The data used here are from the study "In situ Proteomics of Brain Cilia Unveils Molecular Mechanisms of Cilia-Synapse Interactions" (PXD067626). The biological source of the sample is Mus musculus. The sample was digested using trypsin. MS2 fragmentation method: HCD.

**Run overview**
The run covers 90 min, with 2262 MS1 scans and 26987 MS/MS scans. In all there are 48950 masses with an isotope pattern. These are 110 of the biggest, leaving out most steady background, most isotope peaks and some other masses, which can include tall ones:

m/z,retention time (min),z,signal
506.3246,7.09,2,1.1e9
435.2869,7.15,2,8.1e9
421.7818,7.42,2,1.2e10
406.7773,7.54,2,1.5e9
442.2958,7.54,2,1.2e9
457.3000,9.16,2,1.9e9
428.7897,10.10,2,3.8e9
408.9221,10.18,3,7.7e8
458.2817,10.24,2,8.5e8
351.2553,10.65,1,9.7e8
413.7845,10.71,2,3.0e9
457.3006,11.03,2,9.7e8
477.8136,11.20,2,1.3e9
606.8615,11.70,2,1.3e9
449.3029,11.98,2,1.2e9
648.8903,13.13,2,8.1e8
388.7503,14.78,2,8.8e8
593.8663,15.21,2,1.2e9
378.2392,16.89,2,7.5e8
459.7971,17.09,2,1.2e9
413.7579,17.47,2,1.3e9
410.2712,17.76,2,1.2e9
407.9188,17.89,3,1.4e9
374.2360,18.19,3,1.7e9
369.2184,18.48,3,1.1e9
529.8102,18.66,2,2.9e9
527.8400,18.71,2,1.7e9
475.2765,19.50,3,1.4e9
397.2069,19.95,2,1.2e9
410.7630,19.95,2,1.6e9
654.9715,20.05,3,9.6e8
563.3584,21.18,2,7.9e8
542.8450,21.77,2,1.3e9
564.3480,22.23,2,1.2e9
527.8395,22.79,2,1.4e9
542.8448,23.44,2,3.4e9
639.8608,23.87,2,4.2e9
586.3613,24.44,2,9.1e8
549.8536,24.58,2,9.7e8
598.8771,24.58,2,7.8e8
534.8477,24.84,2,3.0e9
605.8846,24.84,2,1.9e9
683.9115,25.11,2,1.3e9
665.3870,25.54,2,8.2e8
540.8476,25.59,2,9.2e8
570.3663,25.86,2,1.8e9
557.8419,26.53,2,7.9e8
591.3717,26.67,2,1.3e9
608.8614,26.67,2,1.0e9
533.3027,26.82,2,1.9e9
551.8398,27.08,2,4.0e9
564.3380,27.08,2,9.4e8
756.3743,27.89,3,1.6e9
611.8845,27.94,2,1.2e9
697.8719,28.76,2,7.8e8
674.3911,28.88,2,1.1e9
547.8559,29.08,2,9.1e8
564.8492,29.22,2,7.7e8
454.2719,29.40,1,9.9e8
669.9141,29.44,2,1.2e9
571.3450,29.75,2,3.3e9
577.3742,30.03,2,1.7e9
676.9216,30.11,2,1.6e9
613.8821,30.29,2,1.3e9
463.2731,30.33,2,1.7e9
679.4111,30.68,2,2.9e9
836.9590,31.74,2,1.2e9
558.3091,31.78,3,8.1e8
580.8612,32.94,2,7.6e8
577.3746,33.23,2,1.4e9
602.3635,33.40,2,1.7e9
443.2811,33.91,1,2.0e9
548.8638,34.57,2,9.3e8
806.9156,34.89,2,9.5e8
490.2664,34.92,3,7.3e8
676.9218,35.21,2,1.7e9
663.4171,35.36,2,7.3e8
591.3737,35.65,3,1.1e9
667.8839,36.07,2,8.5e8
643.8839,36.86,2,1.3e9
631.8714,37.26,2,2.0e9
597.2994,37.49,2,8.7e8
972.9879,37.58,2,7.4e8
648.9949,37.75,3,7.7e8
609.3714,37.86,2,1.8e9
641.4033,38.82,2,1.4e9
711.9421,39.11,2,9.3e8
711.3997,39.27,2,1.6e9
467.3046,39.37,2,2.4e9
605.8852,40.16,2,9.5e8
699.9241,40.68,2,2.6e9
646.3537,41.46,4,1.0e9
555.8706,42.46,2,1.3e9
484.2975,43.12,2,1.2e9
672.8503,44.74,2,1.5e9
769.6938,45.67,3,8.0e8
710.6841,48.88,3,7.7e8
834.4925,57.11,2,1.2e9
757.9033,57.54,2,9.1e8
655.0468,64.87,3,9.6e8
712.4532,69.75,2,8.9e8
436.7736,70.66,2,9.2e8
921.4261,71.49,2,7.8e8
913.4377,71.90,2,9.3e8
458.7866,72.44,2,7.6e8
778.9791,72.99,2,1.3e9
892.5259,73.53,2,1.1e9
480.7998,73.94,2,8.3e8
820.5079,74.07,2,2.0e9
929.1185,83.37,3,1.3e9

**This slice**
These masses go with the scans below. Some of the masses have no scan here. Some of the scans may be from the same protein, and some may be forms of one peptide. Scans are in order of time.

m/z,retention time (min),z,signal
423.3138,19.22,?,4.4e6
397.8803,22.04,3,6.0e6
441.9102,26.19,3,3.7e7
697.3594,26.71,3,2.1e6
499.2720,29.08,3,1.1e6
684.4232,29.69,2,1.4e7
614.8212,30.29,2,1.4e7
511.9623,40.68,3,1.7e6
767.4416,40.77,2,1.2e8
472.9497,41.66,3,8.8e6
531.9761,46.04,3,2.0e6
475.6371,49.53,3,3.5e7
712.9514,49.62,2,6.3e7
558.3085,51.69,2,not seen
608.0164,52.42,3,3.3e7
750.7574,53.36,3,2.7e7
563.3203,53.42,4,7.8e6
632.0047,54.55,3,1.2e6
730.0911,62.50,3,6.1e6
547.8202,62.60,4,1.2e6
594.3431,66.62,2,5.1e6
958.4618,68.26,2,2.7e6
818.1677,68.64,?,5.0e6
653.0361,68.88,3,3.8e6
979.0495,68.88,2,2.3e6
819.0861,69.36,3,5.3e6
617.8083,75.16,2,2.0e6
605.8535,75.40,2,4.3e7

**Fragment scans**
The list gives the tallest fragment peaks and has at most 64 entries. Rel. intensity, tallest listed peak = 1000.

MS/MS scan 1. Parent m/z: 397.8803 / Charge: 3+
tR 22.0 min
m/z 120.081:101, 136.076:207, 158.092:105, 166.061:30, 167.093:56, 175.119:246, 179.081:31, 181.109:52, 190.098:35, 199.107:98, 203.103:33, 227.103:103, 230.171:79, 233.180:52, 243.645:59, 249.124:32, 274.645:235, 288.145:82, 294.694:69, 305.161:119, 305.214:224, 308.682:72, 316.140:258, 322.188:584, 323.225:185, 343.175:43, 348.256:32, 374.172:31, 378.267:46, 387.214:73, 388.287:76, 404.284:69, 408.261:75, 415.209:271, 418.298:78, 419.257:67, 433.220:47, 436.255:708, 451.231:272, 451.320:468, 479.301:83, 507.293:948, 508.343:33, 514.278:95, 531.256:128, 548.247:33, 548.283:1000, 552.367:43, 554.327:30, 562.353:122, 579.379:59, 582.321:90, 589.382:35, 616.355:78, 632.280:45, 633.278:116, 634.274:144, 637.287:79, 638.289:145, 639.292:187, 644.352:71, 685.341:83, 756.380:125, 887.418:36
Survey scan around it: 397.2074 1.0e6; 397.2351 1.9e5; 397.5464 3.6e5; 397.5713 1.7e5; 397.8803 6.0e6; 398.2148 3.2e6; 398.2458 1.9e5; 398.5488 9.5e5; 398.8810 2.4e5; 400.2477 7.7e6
Call: (+304.21)-MAHPEFR
Posterior probability: 99%
Source protein: Plasma membrane calcium-transporting ATPase 2 (Atp2b2, Q9R0K7)
Ions assigned: 175.119 = y1 +R | 322.188 = y2 +F | 451.231 = y3 +E | 548.283 = y4 +P | 274.645 = y4^2 | 685.341 = y5 +H | 343.175 = y5^2 | 756.380 = y6 +A | 436.255 = b1 +(+304.21)-M | 507.293 = b2 +A | 644.352 = b3 +H | 158.092 = y1-17 | 305.161 = y2-17 | 433.220 = y3-18 | 531.256 = y4-17 | 408.261 = a1 | 479.301 = a2 | 616.355 = a3 | 199.107 = PE-28 internal | 227.103 = PE internal | 374.172 = PEF internal | 120.081 = immonium F | 305.214 = tag ion

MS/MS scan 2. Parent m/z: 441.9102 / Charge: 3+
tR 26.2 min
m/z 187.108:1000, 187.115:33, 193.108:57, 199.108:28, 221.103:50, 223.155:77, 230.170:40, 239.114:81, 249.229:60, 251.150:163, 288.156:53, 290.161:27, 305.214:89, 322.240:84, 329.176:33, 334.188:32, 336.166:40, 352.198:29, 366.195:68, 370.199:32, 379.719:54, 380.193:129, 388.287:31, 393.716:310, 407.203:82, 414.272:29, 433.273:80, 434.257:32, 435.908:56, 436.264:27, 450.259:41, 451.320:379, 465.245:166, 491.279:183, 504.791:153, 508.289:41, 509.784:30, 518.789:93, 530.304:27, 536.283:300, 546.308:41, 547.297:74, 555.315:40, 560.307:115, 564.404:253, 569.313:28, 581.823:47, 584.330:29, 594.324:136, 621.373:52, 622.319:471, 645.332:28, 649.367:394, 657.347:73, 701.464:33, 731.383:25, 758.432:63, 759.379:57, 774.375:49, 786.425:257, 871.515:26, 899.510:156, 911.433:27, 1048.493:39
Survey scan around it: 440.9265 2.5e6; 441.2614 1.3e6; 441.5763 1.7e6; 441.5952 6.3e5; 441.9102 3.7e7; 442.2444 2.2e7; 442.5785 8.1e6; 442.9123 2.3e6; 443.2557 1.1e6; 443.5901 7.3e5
Call: (+304.21)-C(+57.02)AIHLHTPA
Posterior probability: 99%
Source protein: Beta-adducin (Add2, Q9QYB8)
Ions assigned: 187.108 = y2 +PA | 288.156 = y3 +T | 465.245 = b1 +(+304.21)-C(+57.02) | 536.283 = b2 +A | 649.367 = b3 +I | 786.425 = b4 +H | 393.716 = b4^2 | 899.510 = b5 +L | 450.259 = b5^2 | 518.789 = b6^2 +H | 569.313 = b7^2 +T | 407.203 = y4-18 | 657.347 = y6-18 | 329.176 = y6-18^2 | 509.784 = b6-18^2 | 560.307 = b7-18^2 | 508.289 = a2 | 621.373 = a3 | 758.432 = a4 | 871.515 = a5 | 435.908 = precursor-18^3 | 199.108 = TP internal | 221.103 = HT-18 internal | 223.155 = IH-28 internal | 239.114 = HT internal | 251.150 = IH internal | 334.188 = LHT-18 internal | 336.166 = HTP internal | 352.198 = LHT internal | 305.214 = tag ion

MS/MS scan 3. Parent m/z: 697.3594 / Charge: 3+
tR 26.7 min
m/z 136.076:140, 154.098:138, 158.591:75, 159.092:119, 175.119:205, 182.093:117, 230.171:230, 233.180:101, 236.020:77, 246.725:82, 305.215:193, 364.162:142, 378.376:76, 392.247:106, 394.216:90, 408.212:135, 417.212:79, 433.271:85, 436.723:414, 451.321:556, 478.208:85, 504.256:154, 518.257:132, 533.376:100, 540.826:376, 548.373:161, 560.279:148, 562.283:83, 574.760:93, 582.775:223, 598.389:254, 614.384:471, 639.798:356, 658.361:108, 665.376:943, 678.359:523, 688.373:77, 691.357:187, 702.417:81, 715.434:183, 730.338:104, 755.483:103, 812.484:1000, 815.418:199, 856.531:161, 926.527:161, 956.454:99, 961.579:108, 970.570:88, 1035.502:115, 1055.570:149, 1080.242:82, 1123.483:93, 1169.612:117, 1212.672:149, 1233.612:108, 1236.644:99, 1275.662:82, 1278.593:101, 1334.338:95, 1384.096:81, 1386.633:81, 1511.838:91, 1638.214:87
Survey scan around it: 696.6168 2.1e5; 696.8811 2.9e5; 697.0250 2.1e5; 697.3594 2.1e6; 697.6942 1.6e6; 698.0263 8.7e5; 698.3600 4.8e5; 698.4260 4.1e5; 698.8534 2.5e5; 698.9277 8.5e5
Call: (+304.21)-MQNHGYENPTYK(+304.21)
Posterior probability: 99%
Source protein: Amyloid beta precursor like protein 2 (Aplp2, Q06335)
Ions assigned: 451.321 = y1 +K(+304.21) | 614.384 = y2 +Y | 715.434 = y3 +T | 812.484 = y4 +P | 926.527 = y5 +N | 1055.570 = y6 +E | 1275.662 = y8 +GY | 678.359 = b3 +(+304.21)-MQN | 815.418 = b4 +H | 408.212 = b4^2 | 436.723 = b5^2 +G | 1035.502 = b6 +Y | 518.257 = b6^2 | 582.775 = b7^2 +E | 1278.593 = b8 +N | 639.798 = b8^2 | 730.338 = b10-17^2 | 691.357 = precursor-18^3 | 136.076 = immonium Y | 305.215 = tag ion

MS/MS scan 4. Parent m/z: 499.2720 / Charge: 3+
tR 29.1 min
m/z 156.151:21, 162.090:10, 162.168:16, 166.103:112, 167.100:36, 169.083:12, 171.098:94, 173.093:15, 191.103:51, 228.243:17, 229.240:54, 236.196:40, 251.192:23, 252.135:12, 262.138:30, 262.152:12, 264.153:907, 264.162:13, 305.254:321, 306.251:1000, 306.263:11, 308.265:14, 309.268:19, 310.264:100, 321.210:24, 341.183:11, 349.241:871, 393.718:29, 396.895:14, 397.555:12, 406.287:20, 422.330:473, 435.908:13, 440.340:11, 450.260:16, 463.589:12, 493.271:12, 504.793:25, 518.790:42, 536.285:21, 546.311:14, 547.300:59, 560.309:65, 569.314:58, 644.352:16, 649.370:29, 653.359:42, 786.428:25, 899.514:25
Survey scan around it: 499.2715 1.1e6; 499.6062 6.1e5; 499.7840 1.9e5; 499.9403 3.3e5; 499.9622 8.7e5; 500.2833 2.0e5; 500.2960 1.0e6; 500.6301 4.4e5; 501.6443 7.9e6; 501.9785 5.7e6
Compared with scan 2, this peptide measures about 172.09 Da heavier. The peaks in common include scan 2's b2, b3, b4, b4^2, b5, b5^2, b6^2 and b7^2.
Call: (+304.21)-C(+57.02)AIHLHTPATA
Posterior probability: 90%
Source protein: Beta-adducin (Add2, Q9QYB8)
Ions assigned: 191.103 = y2 +TA | 262.138 = y3 +A | 536.285 = b2 +(+304.21)-C(+57.02)A | 649.370 = b3 +I | 786.428 = b4 +H | 393.718 = b4^2 | 899.514 = b5 +L | 450.260 = b5^2 | 518.790 = b6^2 +H | 569.314 = b7^2 +T | 653.359 = b9^2 +PA | 173.093 = y2-18 | 341.183 = y4-18 | 560.309 = b7-18^2 | 644.352 = b9-18^2 | 493.271 = precursor-18^3

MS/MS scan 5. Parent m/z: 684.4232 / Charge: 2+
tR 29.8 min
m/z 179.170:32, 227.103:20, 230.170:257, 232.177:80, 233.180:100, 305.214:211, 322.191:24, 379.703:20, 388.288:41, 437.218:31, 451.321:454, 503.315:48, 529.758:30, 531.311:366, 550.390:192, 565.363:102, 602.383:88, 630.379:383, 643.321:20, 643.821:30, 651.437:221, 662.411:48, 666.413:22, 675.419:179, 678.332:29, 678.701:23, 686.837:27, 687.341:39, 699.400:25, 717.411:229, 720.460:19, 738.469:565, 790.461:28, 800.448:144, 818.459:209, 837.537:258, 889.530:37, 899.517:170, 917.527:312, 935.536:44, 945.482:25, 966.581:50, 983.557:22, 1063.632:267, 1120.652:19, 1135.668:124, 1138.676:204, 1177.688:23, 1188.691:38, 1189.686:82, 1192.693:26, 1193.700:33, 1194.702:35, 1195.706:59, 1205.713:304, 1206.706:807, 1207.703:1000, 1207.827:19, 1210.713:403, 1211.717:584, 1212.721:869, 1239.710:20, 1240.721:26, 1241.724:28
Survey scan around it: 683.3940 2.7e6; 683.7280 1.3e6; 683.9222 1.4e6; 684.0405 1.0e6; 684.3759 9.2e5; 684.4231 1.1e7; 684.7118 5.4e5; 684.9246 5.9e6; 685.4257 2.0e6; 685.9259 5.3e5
Call: (+304.21)-PEVSTVK(+304.21)
Posterior probability: 99%
Source protein: Heat shock 70 kDa protein 12A (Hspa12a, Q8K0U4)
Ions assigned: 451.321 = y1 +K(+304.21) | 550.390 = y2 +V | 651.437 = y3 +T | 738.469 = y4 +S | 837.537 = y5 +V | 966.581 = y6 +E | 531.311 = b2 +(+304.21)-PE | 630.379 = b3 +V | 717.411 = b4 +S | 818.459 = b5 +T | 917.527 = b6 +V | 720.460 = y4-18 | 699.400 = b4-18 | 800.448 = b5-18 | 899.517 = b6-18 | 503.315 = a2 | 602.383 = a3 | 790.461 = a5 | 889.530 = a6 | 675.419 = precursor-18^2 | 305.214 = tag ion

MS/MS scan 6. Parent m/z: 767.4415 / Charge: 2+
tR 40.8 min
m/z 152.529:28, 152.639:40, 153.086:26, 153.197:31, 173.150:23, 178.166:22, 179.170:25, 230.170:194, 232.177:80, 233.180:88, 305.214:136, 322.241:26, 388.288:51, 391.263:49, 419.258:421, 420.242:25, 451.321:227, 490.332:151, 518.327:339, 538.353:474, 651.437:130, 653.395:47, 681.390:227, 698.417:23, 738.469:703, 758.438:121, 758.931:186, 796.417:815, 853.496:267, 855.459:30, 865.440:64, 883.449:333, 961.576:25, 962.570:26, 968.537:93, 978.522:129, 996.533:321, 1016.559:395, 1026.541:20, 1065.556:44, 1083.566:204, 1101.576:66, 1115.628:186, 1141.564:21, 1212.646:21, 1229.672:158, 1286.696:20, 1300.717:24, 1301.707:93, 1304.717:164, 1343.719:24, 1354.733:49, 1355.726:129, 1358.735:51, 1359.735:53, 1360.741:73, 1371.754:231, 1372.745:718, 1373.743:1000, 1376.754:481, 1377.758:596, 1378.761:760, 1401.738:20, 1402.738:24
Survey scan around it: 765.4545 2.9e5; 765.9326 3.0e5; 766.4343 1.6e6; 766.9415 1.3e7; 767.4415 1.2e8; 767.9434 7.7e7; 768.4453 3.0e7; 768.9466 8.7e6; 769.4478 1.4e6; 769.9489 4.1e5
Call: (+304.21)-NVYDSISK(+304.21)
Posterior probability: 99%
Source protein: Plasma membrane calcium-transporting ATPase 2 (Atp2b2, Q9R0K7) (or a close relative)
Ions assigned: 451.321 = y1 +K(+304.21) | 538.353 = y2 +S | 651.437 = y3 +I | 738.469 = y4 +S | 853.496 = y5 +D | 1016.559 = y6 +Y | 1115.628 = y7 +V | 419.258 = b1 +(+304.21)-N | 518.327 = b2 +V | 681.390 = b3 +Y | 796.417 = b4 +D | 883.449 = b5 +S | 996.533 = b6 +I | 1083.566 = b7 +S | 865.440 = b5-18 | 978.522 = b6-18 | 1065.556 = b7-18 | 391.263 = a1 | 490.332 = a2 | 653.395 = a3 | 855.459 = a5 | 968.537 = a6 | 758.438 = precursor-18^2 | 758.931 = precursor-17^2 | 305.214 = tag ion

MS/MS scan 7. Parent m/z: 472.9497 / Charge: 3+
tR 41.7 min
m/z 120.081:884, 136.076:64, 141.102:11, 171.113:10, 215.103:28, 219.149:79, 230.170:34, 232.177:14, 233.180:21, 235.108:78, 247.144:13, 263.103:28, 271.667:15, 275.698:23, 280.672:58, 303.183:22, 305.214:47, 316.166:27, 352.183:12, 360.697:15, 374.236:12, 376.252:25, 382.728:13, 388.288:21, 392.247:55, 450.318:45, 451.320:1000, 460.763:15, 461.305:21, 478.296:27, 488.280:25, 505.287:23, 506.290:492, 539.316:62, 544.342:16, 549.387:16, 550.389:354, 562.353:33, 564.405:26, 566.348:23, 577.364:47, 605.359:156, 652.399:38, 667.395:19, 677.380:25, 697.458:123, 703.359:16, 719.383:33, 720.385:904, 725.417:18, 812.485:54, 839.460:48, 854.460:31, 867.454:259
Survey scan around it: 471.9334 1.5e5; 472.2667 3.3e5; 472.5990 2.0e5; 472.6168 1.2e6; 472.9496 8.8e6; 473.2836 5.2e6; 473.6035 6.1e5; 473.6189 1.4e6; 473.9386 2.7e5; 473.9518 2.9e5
Call: (+304.21)-SNVDFVK(+304.21)
Posterior probability: 98%
Source protein: Heat shock 70 kDa protein 12A (Hspa12a, Q8K0U4)
Ions assigned: 451.320 = y1 +K(+304.21) | 550.389 = y2 +V | 275.698 = y2^2 | 697.458 = y3 +F | 812.485 = y4 +D | 392.247 = b1 +(+304.21)-S | 506.290 = b2 +N | 605.359 = b3 +V | 720.385 = b4 +D | 867.454 = b5 +F | 488.280 = b2-18 | 703.359 = b4-17 | 478.296 = a2 | 577.364 = a3 | 839.460 = a5 | 215.103 = VD internal | 219.149 = FV-28 internal | 235.108 = DF-28 internal | 247.144 = FV internal | 263.103 = DF internal | 120.081 = immonium F | 305.214 = tag ion

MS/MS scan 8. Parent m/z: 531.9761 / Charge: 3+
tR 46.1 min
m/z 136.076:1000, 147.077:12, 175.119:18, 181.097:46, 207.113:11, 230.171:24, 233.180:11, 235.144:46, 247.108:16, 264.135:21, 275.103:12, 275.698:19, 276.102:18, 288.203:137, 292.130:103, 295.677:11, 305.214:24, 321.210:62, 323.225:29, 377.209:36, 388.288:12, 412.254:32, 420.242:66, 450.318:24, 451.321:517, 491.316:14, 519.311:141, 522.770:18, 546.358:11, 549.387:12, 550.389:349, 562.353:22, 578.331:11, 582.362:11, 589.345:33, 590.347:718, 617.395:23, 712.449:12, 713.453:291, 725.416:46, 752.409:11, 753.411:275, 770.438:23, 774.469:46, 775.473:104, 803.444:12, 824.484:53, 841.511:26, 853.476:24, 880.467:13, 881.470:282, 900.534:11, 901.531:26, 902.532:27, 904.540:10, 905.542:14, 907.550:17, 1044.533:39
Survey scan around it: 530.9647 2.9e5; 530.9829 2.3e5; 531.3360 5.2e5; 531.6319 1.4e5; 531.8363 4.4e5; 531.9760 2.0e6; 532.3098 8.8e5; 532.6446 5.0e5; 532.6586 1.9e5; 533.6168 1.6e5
Call: (+304.21)-DVAYQYVK(+304.21)
Posterior probability: 99%
Source protein: Single-stranded DNA-binding protein, mitochondrial (Ssbp1, Q9CYR0)
Ions assigned: 451.321 = y1 +K(+304.21) | 550.389 = y2 +V | 275.698 = y2^2 | 713.453 = y3 +Y | 841.511 = y4 +Q | 420.242 = b1 +(+304.21)-D | 519.311 = b2 +V | 590.347 = b3 +A | 753.411 = b4 +Y | 881.470 = b5 +Q | 1044.533 = b6 +Y | 824.484 = y4-17 | 491.316 = a2 | 562.353 = a3 | 725.416 = a4 | 853.476 = a5 | 264.135 = YQ-28 internal | 292.130 = YQ internal | 136.076 = immonium Y | 305.214 = tag ion

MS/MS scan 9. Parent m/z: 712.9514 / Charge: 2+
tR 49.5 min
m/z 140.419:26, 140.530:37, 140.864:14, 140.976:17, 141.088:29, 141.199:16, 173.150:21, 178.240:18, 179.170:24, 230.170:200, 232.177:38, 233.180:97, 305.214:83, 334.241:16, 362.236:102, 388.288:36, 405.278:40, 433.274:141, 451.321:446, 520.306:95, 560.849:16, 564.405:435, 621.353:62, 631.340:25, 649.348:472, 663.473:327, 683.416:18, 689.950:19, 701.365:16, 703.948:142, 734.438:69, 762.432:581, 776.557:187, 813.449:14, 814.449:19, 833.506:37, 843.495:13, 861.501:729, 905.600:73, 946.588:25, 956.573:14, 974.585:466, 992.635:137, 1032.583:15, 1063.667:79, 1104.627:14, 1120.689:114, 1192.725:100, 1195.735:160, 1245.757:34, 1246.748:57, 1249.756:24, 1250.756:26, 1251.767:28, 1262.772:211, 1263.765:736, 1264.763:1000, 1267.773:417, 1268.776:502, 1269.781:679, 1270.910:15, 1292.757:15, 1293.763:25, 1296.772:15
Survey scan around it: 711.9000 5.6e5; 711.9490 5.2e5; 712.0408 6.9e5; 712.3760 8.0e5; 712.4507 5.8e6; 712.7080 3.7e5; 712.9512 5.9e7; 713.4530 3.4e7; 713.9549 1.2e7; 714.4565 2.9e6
Call: (+304.21)-GASEIVLK(+304.21)
Posterior probability: 99%
Source protein: Plasma membrane calcium-transporting ATPase 2 (Atp2b2, Q9R0K7)
Ions assigned: 451.321 = y1 +K(+304.21) | 564.405 = y2 +L | 663.473 = y3 +V | 776.557 = y4 +I | 905.600 = y5 +E | 992.635 = y6 +S | 1063.667 = y7 +A | 362.236 = b1 +(+304.21)-G | 433.274 = b2 +A | 520.306 = b3 +S | 649.348 = b4 +E | 762.432 = b5 +I | 861.501 = b6 +V | 974.585 = b7 +L | 631.340 = b4-18 | 843.495 = b6-18 | 956.573 = b7-18 | 334.241 = a1 | 405.278 = a2 | 621.353 = a4 | 734.438 = a5 | 833.506 = a6 | 946.588 = a7 | 703.948 = precursor-18^2 | 305.214 = tag ion

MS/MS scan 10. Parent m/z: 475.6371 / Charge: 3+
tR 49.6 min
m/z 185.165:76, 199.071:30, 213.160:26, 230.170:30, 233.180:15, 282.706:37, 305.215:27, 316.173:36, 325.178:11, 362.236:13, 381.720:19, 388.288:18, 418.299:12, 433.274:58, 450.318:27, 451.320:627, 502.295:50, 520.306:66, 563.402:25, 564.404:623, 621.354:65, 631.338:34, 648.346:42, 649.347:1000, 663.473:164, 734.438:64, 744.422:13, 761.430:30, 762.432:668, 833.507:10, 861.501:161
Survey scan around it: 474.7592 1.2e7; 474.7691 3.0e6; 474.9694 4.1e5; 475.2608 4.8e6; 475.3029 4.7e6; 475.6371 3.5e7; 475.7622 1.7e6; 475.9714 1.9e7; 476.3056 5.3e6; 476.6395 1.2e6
The same neutral mass as scan 9, in a different charge state and at about the same time. Shared peaks include that scan's b2, b3, b4, b5, b6, y1, y2 and y3.
Call: (+304.21)-GASEIVLK(+304.21)
Posterior probability: 99%
Source protein: Plasma membrane calcium-transporting ATPase 2 (Atp2b2, Q9R0K7)
Ions assigned: 451.320 = y1 +K(+304.21) | 564.404 = y2 +L | 282.706 = y2^2 | 663.473 = y3 +V | 362.236 = b1 +(+304.21)-G | 433.274 = b2 +A | 520.306 = b3 +S | 649.347 = b4 +E | 762.432 = b5 +I | 861.501 = b6 +V | 502.295 = b3-18 | 631.338 = b4-18 | 744.422 = b5-18 | 621.354 = a4 | 734.438 = a5 | 833.507 = a6 | 185.165 = IV-28 internal | 213.160 = IV internal | 305.215 = tag ion

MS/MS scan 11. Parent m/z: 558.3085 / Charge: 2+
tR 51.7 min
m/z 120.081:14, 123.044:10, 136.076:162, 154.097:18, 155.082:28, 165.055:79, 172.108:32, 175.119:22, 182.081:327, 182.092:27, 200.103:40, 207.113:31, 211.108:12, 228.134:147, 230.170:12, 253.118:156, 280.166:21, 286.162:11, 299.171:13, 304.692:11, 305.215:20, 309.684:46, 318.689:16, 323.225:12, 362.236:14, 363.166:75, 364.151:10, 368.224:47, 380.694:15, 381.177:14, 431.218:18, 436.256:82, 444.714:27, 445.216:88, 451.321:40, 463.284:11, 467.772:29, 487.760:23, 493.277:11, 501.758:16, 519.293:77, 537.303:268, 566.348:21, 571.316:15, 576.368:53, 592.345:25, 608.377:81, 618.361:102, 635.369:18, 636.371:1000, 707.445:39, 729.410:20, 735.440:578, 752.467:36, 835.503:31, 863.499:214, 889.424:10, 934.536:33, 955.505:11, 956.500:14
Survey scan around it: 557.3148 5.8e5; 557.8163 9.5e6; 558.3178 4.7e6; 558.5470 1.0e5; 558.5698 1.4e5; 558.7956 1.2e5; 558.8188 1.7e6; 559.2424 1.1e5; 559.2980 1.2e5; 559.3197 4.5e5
Call: (+304.21)-MTVVQAY
Posterior probability: 99%
Source protein: Plasma membrane calcium-transporting ATPase 2 (Atp2b2, Q9R0K7) (or a close relative)
Ions assigned: 182.081 = y1 +Y | 253.118 = y2 +A | 381.177 = y3 +Q | 436.256 = b1 +(+304.21)-M | 537.303 = b2 +T | 636.371 = b3 +V | 735.440 = b4 +V | 863.499 = b5 +Q | 934.536 = b6 +A | 363.166 = y3-18 | 364.151 = y3-17 | 519.293 = b2-18 | 618.361 = b3-18 | 608.377 = a3 | 707.445 = a4 | 835.503 = a5 | 172.108 = QA-28 internal | 200.103 = QA internal | 228.134 = VQ internal | 299.171 = VQA internal | 136.076 = immonium Y | 305.215 = tag ion

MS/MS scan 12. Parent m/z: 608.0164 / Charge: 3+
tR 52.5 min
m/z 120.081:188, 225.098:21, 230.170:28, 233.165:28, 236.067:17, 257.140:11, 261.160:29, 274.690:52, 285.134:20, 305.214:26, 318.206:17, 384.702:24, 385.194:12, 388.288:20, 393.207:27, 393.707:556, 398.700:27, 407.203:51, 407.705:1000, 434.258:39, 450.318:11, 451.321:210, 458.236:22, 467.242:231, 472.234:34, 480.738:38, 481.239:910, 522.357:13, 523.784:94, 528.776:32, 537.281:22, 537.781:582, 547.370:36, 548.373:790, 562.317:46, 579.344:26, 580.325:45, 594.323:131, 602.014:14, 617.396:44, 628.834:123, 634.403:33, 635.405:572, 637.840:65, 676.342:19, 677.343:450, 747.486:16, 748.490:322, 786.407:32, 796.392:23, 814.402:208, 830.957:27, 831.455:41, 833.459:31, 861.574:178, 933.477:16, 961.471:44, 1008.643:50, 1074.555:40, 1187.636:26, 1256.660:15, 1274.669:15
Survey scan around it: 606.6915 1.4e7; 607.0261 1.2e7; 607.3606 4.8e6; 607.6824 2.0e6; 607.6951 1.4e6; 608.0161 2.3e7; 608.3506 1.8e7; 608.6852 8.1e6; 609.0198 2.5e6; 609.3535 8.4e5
Call: (+304.21)-EQDHFLISPK(+304.21)
Posterior probability: 99%
Source protein: Beta-adducin (Add2, Q9QYB8)
Ions assigned: 451.321 = y1 +K(+304.21) | 548.373 = y2 +P | 274.690 = y2^2 | 635.405 = y3 +S | 318.206 = y3^2 | 748.490 = y4 +I | 861.574 = y5 +L | 1008.643 = y6 +F | 434.258 = b1 +(+304.21)-E | 562.317 = b2 +Q | 677.343 = b3 +D | 814.402 = b4 +H | 407.705 = b4^2 | 961.471 = b5 +F | 481.239 = b5^2 | 1074.555 = b6 +L | 537.781 = b6^2 | 1187.636 = b7 +I | 594.323 = b7^2 | 1274.669 = b8 +S | 637.840 = b8^2 | 617.396 = y3-18 | 796.392 = b4-18 | 398.700 = b4-18^2 | 472.234 = b5-18^2 | 528.776 = b6-18^2 | 1256.660 = b8-18 | 628.834 = b8-18^2 | 786.407 = a4 | 933.477 = a5 | 602.014 = precursor-18^3 | 233.165 = FL-28 internal | 257.140 = HF-28 internal | 261.160 = FL internal | 285.134 = HF internal | 120.081 = immonium F | 305.214 = tag ion

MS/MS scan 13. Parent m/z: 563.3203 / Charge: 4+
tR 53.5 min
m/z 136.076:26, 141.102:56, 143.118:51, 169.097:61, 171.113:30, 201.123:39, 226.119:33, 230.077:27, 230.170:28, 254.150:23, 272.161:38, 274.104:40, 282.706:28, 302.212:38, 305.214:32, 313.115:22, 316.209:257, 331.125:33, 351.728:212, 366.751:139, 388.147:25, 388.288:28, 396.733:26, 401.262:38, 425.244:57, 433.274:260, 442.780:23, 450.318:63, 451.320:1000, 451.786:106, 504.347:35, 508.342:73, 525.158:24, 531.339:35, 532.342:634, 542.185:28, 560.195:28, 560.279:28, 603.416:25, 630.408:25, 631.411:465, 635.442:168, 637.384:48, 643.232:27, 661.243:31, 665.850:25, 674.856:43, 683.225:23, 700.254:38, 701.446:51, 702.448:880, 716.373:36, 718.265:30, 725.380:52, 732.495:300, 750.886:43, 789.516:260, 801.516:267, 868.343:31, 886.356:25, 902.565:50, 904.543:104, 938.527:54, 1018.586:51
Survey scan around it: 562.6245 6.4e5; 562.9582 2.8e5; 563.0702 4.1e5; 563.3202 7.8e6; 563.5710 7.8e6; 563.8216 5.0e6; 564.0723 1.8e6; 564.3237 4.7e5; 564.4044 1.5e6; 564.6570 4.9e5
Call: (+304.21)-QVVAVTGDGTNDGPALK(+304.21)
Posterior probability: 99%
Source protein: Plasma membrane calcium-transporting ATPase 2 (Atp2b2, Q9R0K7) (or a close relative)
Ions assigned: 451.320 = y1 +K(+304.21) | 282.706 = y2^2 +L | 635.442 = y3 +A | 732.495 = y4 +P | 366.751 = y4^2 | 789.516 = y5 +G | 904.543 = y6 +D | 1018.586 = y7 +N | 674.856 = y11^2 | 725.380 = y12^2 +T | 433.274 = b1 +(+304.21)-Q | 532.342 = b2 +V | 631.411 = b3 +V | 702.448 = b4 +A | 801.516 = b5 +V | 902.565 = b6 +T | 665.850 = y11-18^2 | 716.373 = y12-18^2 | 504.347 = a2 | 603.416 = a3 | 141.102 = PA-28 internal | 143.118 = VA-28 internal | 169.097 = PA internal | 171.113 = VA internal | 201.123 = VT internal | 226.119 = GPA internal | 230.077 = ND internal | 254.150 = AVT-18 internal | 272.161 = AVT internal | 274.104 = TGD internal | 313.115 = TND-18 internal | 331.125 = TND internal | 388.147 = DGTN internal | 305.214 = tag ion

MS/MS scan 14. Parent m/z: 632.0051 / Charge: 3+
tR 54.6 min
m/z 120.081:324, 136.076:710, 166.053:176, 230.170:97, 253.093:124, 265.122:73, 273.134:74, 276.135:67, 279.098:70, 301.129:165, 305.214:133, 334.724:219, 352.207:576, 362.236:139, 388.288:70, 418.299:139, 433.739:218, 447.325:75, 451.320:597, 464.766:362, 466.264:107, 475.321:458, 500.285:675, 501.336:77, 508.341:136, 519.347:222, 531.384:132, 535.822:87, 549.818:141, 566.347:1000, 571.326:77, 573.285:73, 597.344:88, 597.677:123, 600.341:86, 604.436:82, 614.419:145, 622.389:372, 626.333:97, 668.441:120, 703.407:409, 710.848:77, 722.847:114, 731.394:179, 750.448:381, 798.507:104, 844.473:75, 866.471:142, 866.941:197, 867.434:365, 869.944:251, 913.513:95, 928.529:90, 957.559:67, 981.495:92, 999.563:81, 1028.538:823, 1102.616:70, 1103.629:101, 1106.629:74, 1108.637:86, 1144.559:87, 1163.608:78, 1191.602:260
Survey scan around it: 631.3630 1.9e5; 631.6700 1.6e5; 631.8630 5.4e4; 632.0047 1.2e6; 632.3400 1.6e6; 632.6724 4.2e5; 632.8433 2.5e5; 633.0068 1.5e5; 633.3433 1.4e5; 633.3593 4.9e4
Call: (+304.21)-GIFQYDYHDK(+304.21)
Posterior probability: 99%
Source protein: FERM domain-containing protein 4A (Frmd4a, Q8BIE6)
Ions assigned: 451.320 = y1 +K(+304.21) | 566.347 = y2 +D | 703.407 = y3 +H | 352.207 = y3^2 | 866.471 = y4 +Y | 433.739 = y4^2 | 981.495 = y5 +D | 1144.559 = y6 +Y | 362.236 = b1 +(+304.21)-G | 475.321 = b2 +I | 622.389 = b3 +F | 750.448 = b4 +Q | 913.513 = b5 +Y | 1028.538 = b6 +D | 1191.602 = b7 +Y | 447.325 = a2 | 1163.608 = a7 | 626.333 = precursor-17^3 | 253.093 = HD internal | 273.134 = YH-28 internal | 276.135 = FQ internal | 279.098 = YD internal | 301.129 = YH internal | 120.081 = immonium F | 136.076 = immonium Y | 305.214 = tag ion

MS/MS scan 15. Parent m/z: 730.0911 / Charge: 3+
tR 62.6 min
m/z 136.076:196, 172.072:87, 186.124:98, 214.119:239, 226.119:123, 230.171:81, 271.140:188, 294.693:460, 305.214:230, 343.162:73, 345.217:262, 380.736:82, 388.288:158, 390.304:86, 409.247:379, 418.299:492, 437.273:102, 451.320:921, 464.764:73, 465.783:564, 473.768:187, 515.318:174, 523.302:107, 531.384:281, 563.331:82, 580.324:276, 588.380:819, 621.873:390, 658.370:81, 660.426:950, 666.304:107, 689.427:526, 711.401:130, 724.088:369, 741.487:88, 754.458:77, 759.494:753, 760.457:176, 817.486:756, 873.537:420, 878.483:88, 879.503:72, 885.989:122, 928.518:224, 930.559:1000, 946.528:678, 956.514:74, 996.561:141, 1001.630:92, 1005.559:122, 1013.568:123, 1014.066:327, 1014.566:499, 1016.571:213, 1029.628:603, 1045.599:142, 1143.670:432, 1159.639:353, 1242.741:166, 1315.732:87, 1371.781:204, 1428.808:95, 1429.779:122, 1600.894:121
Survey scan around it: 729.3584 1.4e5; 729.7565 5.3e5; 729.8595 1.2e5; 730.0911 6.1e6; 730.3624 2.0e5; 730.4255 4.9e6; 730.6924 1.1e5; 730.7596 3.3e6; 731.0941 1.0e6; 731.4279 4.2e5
Call: (+304.21)-ILEVNGVNVEGATHK(+304.21)
Posterior probability: 99%
Source protein: Sorting nexin-27 (Snx27, Q3UHD6)
Ions assigned: 451.320 = y1 +K(+304.21) | 588.380 = y2 +H | 294.693 = y2^2 | 689.427 = y3 +T | 345.217 = y3^2 | 380.736 = y4^2 +A | 817.486 = y5 +G | 409.247 = y5^2 | 946.528 = y6 +E | 473.768 = y6^2 | 1045.599 = y7 +V | 523.302 = y7^2 | 1159.639 = y8 +N | 580.324 = y8^2 | 1315.732 = y10 +GV | 658.370 = y10^2 | 1429.779 = y11 +N | 885.989 = y14^2 +LEV | 418.299 = b1 +(+304.21)-I | 531.384 = b2 +L | 660.426 = b3 +E | 759.494 = b4 +V | 873.537 = b5 +N | 930.559 = b6 +G | 1029.628 = b7 +V | 1143.670 = b8 +N | 1242.741 = b9 +V | 1371.781 = b10 +E | 1428.808 = b11 +G | 1600.894 = b13 +AT | 928.518 = y6-18 | 464.764 = y6-18^2 | 741.487 = b4-18 | 390.304 = a1 | 1001.630 = a7 | 724.088 = precursor-18^3 | 172.072 = NG internal | 186.124 = VN-28 internal | 214.119 = VN internal | 271.140 = VNG internal | 343.162 = EVN internal | 305.214 = tag ion

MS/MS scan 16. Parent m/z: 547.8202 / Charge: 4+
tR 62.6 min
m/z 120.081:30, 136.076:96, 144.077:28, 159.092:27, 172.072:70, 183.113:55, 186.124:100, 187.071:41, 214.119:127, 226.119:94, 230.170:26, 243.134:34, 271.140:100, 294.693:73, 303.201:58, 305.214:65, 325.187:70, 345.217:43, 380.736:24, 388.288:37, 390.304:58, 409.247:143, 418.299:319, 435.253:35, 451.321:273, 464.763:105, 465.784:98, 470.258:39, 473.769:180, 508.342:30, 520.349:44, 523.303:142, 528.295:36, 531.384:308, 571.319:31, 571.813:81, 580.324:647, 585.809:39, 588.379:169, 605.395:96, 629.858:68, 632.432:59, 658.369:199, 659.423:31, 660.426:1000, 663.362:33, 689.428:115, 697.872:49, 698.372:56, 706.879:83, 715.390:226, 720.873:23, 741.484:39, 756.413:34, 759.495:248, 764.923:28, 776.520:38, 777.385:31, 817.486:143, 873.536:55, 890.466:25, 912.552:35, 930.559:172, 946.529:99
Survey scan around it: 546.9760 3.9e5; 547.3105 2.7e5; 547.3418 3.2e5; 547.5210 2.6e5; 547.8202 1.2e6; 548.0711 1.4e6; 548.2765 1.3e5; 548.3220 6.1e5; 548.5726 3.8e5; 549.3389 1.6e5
The same neutral mass as scan 15, at another charge and at about the same time. Recurring here: scan 15's y4^2, y5, y5^2, y6, y6^2, y7^2, y8^2 and y10^2.
Call: (+304.21)-ILEVNGVNVEGATHK(+304.21)
Posterior probability: 99%
Source protein: Sorting nexin-27 (Snx27, Q3UHD6)
Ions assigned: 451.321 = y1 +K(+304.21) | 588.379 = y2 +H | 294.693 = y2^2 | 689.428 = y3 +T | 345.217 = y3^2 | 380.736 = y4^2 +A | 817.486 = y5 +G | 409.247 = y5^2 | 946.529 = y6 +E | 473.769 = y6^2 | 523.303 = y7^2 +V | 580.324 = y8^2 +N | 629.858 = y9^2 +V | 658.369 = y10^2 +G | 715.390 = y11^2 +N | 764.923 = y12^2 +V | 418.299 = b1 +(+304.21)-I | 531.384 = b2 +L | 660.426 = b3 +E | 759.495 = b4 +V | 873.536 = b5 +N | 930.559 = b6 +G | 464.763 = y6-18^2 | 571.319 = y8-18^2 | 571.813 = y8-17^2 | 706.879 = y11-17^2 | 756.413 = y12-17^2 | 741.484 = b4-18 | 912.552 = b6-18 | 390.304 = a1 | 632.432 = a3 | 144.077 = NG-28 internal | 172.072 = NG internal | 186.124 = VN-28 internal | 187.071 = EG internal | 214.119 = VN internal | 243.134 = LE internal | 271.140 = VNG internal | 305.214 = tag ion

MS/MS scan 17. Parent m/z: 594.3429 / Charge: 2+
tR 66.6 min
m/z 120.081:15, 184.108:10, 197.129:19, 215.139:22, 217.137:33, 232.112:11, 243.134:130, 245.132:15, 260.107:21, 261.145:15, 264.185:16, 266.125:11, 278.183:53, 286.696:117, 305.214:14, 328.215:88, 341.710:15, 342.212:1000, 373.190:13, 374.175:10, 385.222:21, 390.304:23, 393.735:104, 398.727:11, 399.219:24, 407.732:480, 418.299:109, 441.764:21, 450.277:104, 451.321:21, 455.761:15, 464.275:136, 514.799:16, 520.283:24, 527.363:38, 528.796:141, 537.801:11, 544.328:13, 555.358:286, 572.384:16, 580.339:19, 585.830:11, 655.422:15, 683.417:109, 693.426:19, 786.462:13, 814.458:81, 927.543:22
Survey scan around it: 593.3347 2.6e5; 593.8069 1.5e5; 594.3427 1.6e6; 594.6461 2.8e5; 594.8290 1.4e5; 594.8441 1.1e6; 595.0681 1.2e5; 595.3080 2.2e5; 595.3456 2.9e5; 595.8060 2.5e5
Call: (+304.21)-LHQMIEL
Posterior probability: 98%
Source protein: Heat shock 70 kDa protein 12A (Hspa12a, Q8K0U4)
Ions assigned: 261.145 = y2 +EL | 418.299 = b1 +(+304.21)-L | 555.358 = b2 +H | 683.417 = b3 +Q | 814.458 = b4 +M | 407.732 = b4^2 | 927.543 = b5 +I | 464.275 = b5^2 | 528.796 = b6^2 +E | 243.134 = y2-18 | 398.727 = b4-18^2 | 399.219 = b4-17^2 | 455.761 = b5-17^2 | 520.283 = b6-17^2 | 390.304 = a1 | 527.363 = a2 | 655.422 = a3 | 786.462 = a4 | 585.830 = precursor-17^2 | 217.137 = MI-28 internal | 232.112 = QM-28 internal | 245.132 = MI internal | 260.107 = QM internal | 266.125 = HQ internal | 373.190 = QMI internal | 374.175 = MIE internal | 305.214 = tag ion

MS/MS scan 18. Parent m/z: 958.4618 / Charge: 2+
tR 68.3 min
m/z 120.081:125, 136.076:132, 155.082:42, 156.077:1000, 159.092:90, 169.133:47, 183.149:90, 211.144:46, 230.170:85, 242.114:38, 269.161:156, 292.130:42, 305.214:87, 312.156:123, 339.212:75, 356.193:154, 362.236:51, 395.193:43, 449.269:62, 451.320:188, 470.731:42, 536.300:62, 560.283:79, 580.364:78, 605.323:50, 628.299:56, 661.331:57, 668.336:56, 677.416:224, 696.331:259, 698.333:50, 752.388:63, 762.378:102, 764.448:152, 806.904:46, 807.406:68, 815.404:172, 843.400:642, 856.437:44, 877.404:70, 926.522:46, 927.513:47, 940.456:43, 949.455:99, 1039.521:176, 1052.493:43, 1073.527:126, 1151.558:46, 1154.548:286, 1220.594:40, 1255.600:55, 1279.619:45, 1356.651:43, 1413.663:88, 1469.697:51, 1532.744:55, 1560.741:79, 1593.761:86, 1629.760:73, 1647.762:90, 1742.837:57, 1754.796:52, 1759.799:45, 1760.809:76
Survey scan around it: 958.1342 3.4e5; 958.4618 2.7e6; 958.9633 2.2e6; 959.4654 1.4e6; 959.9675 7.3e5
Call: (+304.21)-GSSC(+57.02)FPVDTTGFSLH
Posterior probability: 99%
Source protein: Beta-adducin (Add2, Q9QYB8)
Ions assigned: 156.077 = y1 +H | 269.161 = y2 +L | 356.193 = y3 +S | 560.283 = y5 +GF | 661.331 = y6 +T | 762.378 = y7 +T | 877.404 = y8 +D | 1073.527 = y10 +PV | 1220.594 = y11 +F | 362.236 = b1 +(+304.21)-G | 449.269 = b2 +S | 536.300 = b3 +S | 696.331 = b4 +C(+57.02) | 843.400 = b5 +F | 940.456 = b6 +P | 1039.521 = b7 +V | 1154.548 = b8 +D | 1255.600 = b9 +T | 1356.651 = b10 +T | 1413.663 = b11 +G | 1560.741 = b12 +F | 1647.762 = b13 +S | 1629.760 = b13-18 | 1742.837 = b14-18 | 668.336 = a4 | 815.404 = a5 | 1532.744 = a12 | 949.455 = precursor-18^2 | 292.130 = GFS internal | 312.156 = PVD internal | 120.081 = immonium F | 305.214 = tag ion

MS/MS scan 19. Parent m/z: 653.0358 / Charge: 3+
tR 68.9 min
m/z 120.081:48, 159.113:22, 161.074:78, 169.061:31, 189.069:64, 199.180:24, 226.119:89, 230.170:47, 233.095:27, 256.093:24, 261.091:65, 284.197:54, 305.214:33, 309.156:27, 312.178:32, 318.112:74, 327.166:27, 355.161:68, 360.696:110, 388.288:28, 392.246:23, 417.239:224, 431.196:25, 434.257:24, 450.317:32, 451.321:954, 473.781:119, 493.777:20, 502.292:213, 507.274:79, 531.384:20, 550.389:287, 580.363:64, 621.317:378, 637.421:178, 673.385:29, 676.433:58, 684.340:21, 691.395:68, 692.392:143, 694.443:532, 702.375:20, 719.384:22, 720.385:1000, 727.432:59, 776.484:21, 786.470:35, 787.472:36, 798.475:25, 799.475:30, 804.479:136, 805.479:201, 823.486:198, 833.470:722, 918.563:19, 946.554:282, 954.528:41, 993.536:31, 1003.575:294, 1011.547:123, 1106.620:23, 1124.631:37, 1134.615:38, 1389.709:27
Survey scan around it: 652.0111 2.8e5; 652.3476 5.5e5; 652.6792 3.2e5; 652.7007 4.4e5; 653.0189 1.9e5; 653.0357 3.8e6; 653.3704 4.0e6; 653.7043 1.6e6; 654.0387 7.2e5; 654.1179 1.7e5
Call: (+304.21)-SDNVLLGMEGSVK(+304.21)
Posterior probability: 99%
Source protein: Serine/threonine-protein kinase PAK 2 (Pak2, Q8CIN4)
Ions assigned: 451.321 = y1 +K(+304.21) | 550.389 = y2 +V | 637.421 = y3 +S | 694.443 = y4 +G | 823.486 = y5 +E | 954.528 = y6 +M | 1011.547 = y7 +G | 1124.631 = y8 +L | 392.246 = b1 +(+304.21)-S | 507.274 = b2 +D | 621.317 = b3 +N | 720.385 = b4 +V | 833.470 = b5 +L | 946.554 = b6 +L | 1003.575 = b7 +G | 1134.615 = b8 +M | 676.433 = y4-18 | 805.479 = y5-18 | 993.536 = y7-18 | 1106.620 = y8-18 | 702.375 = b4-18 | 1389.709 = b11-18 | 692.392 = a4 | 918.563 = a6 | 161.074 = GM-28 internal | 189.069 = GM internal | 233.095 = ME-28 internal | 261.091 = ME internal | 284.197 = LLG internal | 318.112 = GME internal | 431.196 = LGME internal | 305.214 = tag ion

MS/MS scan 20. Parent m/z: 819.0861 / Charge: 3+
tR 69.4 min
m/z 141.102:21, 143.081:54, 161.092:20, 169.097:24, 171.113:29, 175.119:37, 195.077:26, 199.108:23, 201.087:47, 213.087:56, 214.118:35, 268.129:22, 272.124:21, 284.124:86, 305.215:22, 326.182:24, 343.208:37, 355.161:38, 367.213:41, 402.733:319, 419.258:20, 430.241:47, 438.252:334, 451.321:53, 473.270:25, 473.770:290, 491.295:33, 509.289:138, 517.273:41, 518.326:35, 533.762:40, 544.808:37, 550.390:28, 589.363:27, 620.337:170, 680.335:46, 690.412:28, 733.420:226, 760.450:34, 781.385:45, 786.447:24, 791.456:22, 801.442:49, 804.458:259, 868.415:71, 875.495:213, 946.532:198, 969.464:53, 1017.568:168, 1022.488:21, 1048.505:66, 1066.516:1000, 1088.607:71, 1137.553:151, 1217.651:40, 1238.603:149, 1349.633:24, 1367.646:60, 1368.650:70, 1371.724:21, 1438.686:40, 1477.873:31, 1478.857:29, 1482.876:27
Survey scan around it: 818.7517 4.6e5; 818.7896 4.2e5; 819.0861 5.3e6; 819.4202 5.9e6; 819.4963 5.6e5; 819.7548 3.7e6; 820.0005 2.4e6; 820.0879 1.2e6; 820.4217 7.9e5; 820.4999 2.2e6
Call: (+304.21)-WEIAAAAAETAPTSTYSSPAR
Posterior probability: 99%
Source protein: a variant or close relative of Heat shock 70 kDa protein 12A (Hspa12a, Q8K0U4)
Ions assigned: 175.119 = y1 +R | 343.208 = y3 +PA | 430.241 = y4 +S | 517.273 = y5 +S | 680.335 = y6 +Y | 781.385 = y7 +T | 868.415 = y8 +S | 969.464 = y9 +T | 1066.516 = y10 +P | 533.762 = y10^2 | 1137.553 = y11 +A | 1238.603 = y12 +T | 1367.646 = y13 +E | 1438.686 = y14 +A | 491.295 = b1 +(+304.21)-W | 620.337 = b2 +E | 733.420 = b3 +I | 804.458 = b4 +A | 875.495 = b5 +A | 946.532 = b6 +A | 1017.568 = b7 +A | 1088.607 = b8 +A | 1217.651 = b9 +E | 326.182 = y3-17 | 1048.505 = y10-18 | 1349.633 = y13-18 | 786.447 = b4-18 | 1371.724 = b11-18 | 141.102 = AP-28 internal | 143.081 = AA internal | 169.097 = AP internal | 171.113 = PT-28 internal | 199.108 = PT internal | 201.087 = AE internal | 214.118 = AAA internal | 272.124 = AAE internal | 305.215 = tag ion | 1368.650 = y13 isotope

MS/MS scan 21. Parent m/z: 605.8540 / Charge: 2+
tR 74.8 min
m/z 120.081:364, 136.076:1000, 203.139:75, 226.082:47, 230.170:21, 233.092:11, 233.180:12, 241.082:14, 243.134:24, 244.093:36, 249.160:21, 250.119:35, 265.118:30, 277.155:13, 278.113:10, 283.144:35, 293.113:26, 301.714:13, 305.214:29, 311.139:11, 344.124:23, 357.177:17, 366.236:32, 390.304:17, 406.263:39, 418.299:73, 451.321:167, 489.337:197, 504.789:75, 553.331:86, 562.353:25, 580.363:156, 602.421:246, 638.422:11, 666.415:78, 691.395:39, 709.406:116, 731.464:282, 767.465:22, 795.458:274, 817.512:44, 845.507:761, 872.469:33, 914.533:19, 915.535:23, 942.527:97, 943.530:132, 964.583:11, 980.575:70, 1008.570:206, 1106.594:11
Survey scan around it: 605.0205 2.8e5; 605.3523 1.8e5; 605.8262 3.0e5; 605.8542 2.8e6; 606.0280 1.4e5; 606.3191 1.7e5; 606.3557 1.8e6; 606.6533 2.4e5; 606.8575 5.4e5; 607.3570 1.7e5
Call: (+304.21)-IALENYLA
Posterior probability: 99%
Source protein: Amyloid beta precursor like protein 2 (Aplp2, Q06335)
Ions assigned: 203.139 = y2 +LA | 418.299 = b1 +(+304.21)-I | 489.337 = b2 +A | 602.421 = b3 +L | 731.464 = b4 +E | 845.507 = b5 +N | 1008.570 = b6 +Y | 390.304 = a1 | 817.512 = a5 | 980.575 = a6 | 226.082 = EN-18 internal | 243.134 = LE internal | 244.093 = EN internal | 249.160 = YL-28 internal | 250.119 = NY-28 internal | 277.155 = YL internal | 278.113 = NY internal | 357.177 = LEN internal | 136.076 = immonium Y | 305.214 = tag ion

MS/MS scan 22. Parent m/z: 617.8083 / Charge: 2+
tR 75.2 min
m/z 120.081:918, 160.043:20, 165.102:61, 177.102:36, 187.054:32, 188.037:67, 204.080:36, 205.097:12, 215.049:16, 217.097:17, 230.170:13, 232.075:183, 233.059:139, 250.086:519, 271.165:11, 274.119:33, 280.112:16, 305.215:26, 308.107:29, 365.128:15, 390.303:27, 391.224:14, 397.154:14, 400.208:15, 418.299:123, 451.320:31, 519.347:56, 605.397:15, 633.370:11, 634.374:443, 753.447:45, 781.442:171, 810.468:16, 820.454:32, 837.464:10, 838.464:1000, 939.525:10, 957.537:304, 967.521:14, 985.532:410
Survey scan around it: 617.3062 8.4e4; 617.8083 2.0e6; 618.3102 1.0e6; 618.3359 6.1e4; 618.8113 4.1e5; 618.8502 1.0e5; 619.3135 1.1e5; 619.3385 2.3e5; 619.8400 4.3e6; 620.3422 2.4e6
Call: (+304.21)-LTDFGFC(+57.02)A
Posterior probability: 99%
Source protein: Serine/threonine-protein kinase PAK 2 (Pak2, Q8CIN4) (or a close relative)
Ions assigned: 250.086 = y2 +C(+57.02)A | 397.154 = y3 +F | 418.299 = b1 +(+304.21)-L | 519.347 = b2 +T | 634.374 = b3 +D | 781.442 = b4 +F | 838.464 = b5 +G | 985.532 = b6 +F | 232.075 = y2-18 | 820.454 = b5-18 | 967.521 = b6-18 | 390.303 = a1 | 753.447 = a4 | 810.468 = a5 | 957.537 = a6 | 177.102 = FG-28 internal | 205.097 = FG internal | 280.112 = FC(+57.02)-28 internal | 308.107 = FC(+57.02) internal | 365.128 = GFC(+57.02) internal | 120.081 = immonium F | 305.215 = tag ion

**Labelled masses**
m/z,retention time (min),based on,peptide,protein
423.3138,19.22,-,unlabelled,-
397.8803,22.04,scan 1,(+304.21)-MAHPEFR,Atp2b2
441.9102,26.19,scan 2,(+304.21)-C(+57.02)AIHLHTPA,Add2
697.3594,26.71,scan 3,(+304.21)-MQNHGYENPTYK(+304.21),Aplp2
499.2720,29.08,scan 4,(+304.21)-C(+57.02)AIHLHTPATA,Add2
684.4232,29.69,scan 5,(+304.21)-PEVSTVK(+304.21),Hspa12a
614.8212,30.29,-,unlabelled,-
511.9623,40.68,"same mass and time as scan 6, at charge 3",(+304.21)-NVYDSISK(+304.21),Atp2b2 (or a close relative)
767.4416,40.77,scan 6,(+304.21)-NVYDSISK(+304.21),Atp2b2 (or a close relative)
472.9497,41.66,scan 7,(+304.21)-SNVDFVK(+304.21),Hspa12a
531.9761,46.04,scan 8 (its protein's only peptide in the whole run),(+304.21)-DVAYQYVK(+304.21),Ssbp1 (rests on one peptide)
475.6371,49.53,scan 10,(+304.21)-GASEIVLK(+304.21),Atp2b2
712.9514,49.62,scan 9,(+304.21)-GASEIVLK(+304.21),Atp2b2
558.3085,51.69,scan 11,(+304.21)-MTVVQAY,Atp2b2 (or a close relative)
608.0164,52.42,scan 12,(+304.21)-EQDHFLISPK(+304.21),Add2
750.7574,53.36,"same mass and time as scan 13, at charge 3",(+304.21)-QVVAVTGDGTNDGPALK(+304.21),Atp2b2 (or a close relative)
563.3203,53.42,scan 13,(+304.21)-QVVAVTGDGTNDGPALK(+304.21),Atp2b2 (or a close relative)
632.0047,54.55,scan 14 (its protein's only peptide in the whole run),(+304.21)-GIFQYDYHDK(+304.21),Frmd4a (rests on one peptide)
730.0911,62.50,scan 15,(+304.21)-ILEVNGVNVEGATHK(+304.21),Snx27
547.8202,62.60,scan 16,(+304.21)-ILEVNGVNVEGATHK(+304.21),Snx27
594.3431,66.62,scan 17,(+304.21)-LHQMIEL,Hspa12a
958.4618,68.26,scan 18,(+304.21)-GSSC(+57.02)FPVDTTGFSLH,Add2
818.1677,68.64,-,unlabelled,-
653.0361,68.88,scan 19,(+304.21)-SDNVLLGMEGSVK(+304.21),Pak2
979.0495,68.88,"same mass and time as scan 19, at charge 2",(+304.21)-SDNVLLGMEGSVK(+304.21),Pak2
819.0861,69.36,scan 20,(+304.21)-WEIAAAAAETAPTSTYSSPAR,a variant or close relative of Hspa12a
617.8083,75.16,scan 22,(+304.21)-LTDFGFC(+57.02)A,Pak2 (or a close relative)
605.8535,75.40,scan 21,(+304.21)-IALENYLA,Aplp2

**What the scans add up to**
- Scans 1, 6, 9, 10, 11 and 13: 5 peptides of Plasma membrane calcium-transporting ATPase 2 (Atp2b2, Q9R0K7). These scans cover residues 464-470, 581-588, 768-784, 825-832 and 1123-1129 of its 1198 residues. 3 of the peptides could also come from a close relative.
- Scans 2, 4, 12 and 18: 4 peptides of Beta-adducin (Add2, Q9QYB8). These scans cover residues 164-173, 198-212 and 224-234 of its 725 residues.
- Scans 3 and 21: 2 peptides of Amyloid beta precursor like protein 2 (Aplp2, Q06335). These scans cover residues 414-421 and 689-700 of its 707 residues.
- Scans 5, 7, 17 and 20: 4 peptides of Heat shock 70 kDa protein 12A (Hspa12a, Q8K0U4) or of its close relatives.
- Scans 19 and 22: 2 peptides of Serine/threonine-protein kinase PAK 2 (Pak2, Q8CIN4). These scans cover residues 371-391 of its 524 residues. 1 of the peptides could also come from a close relative.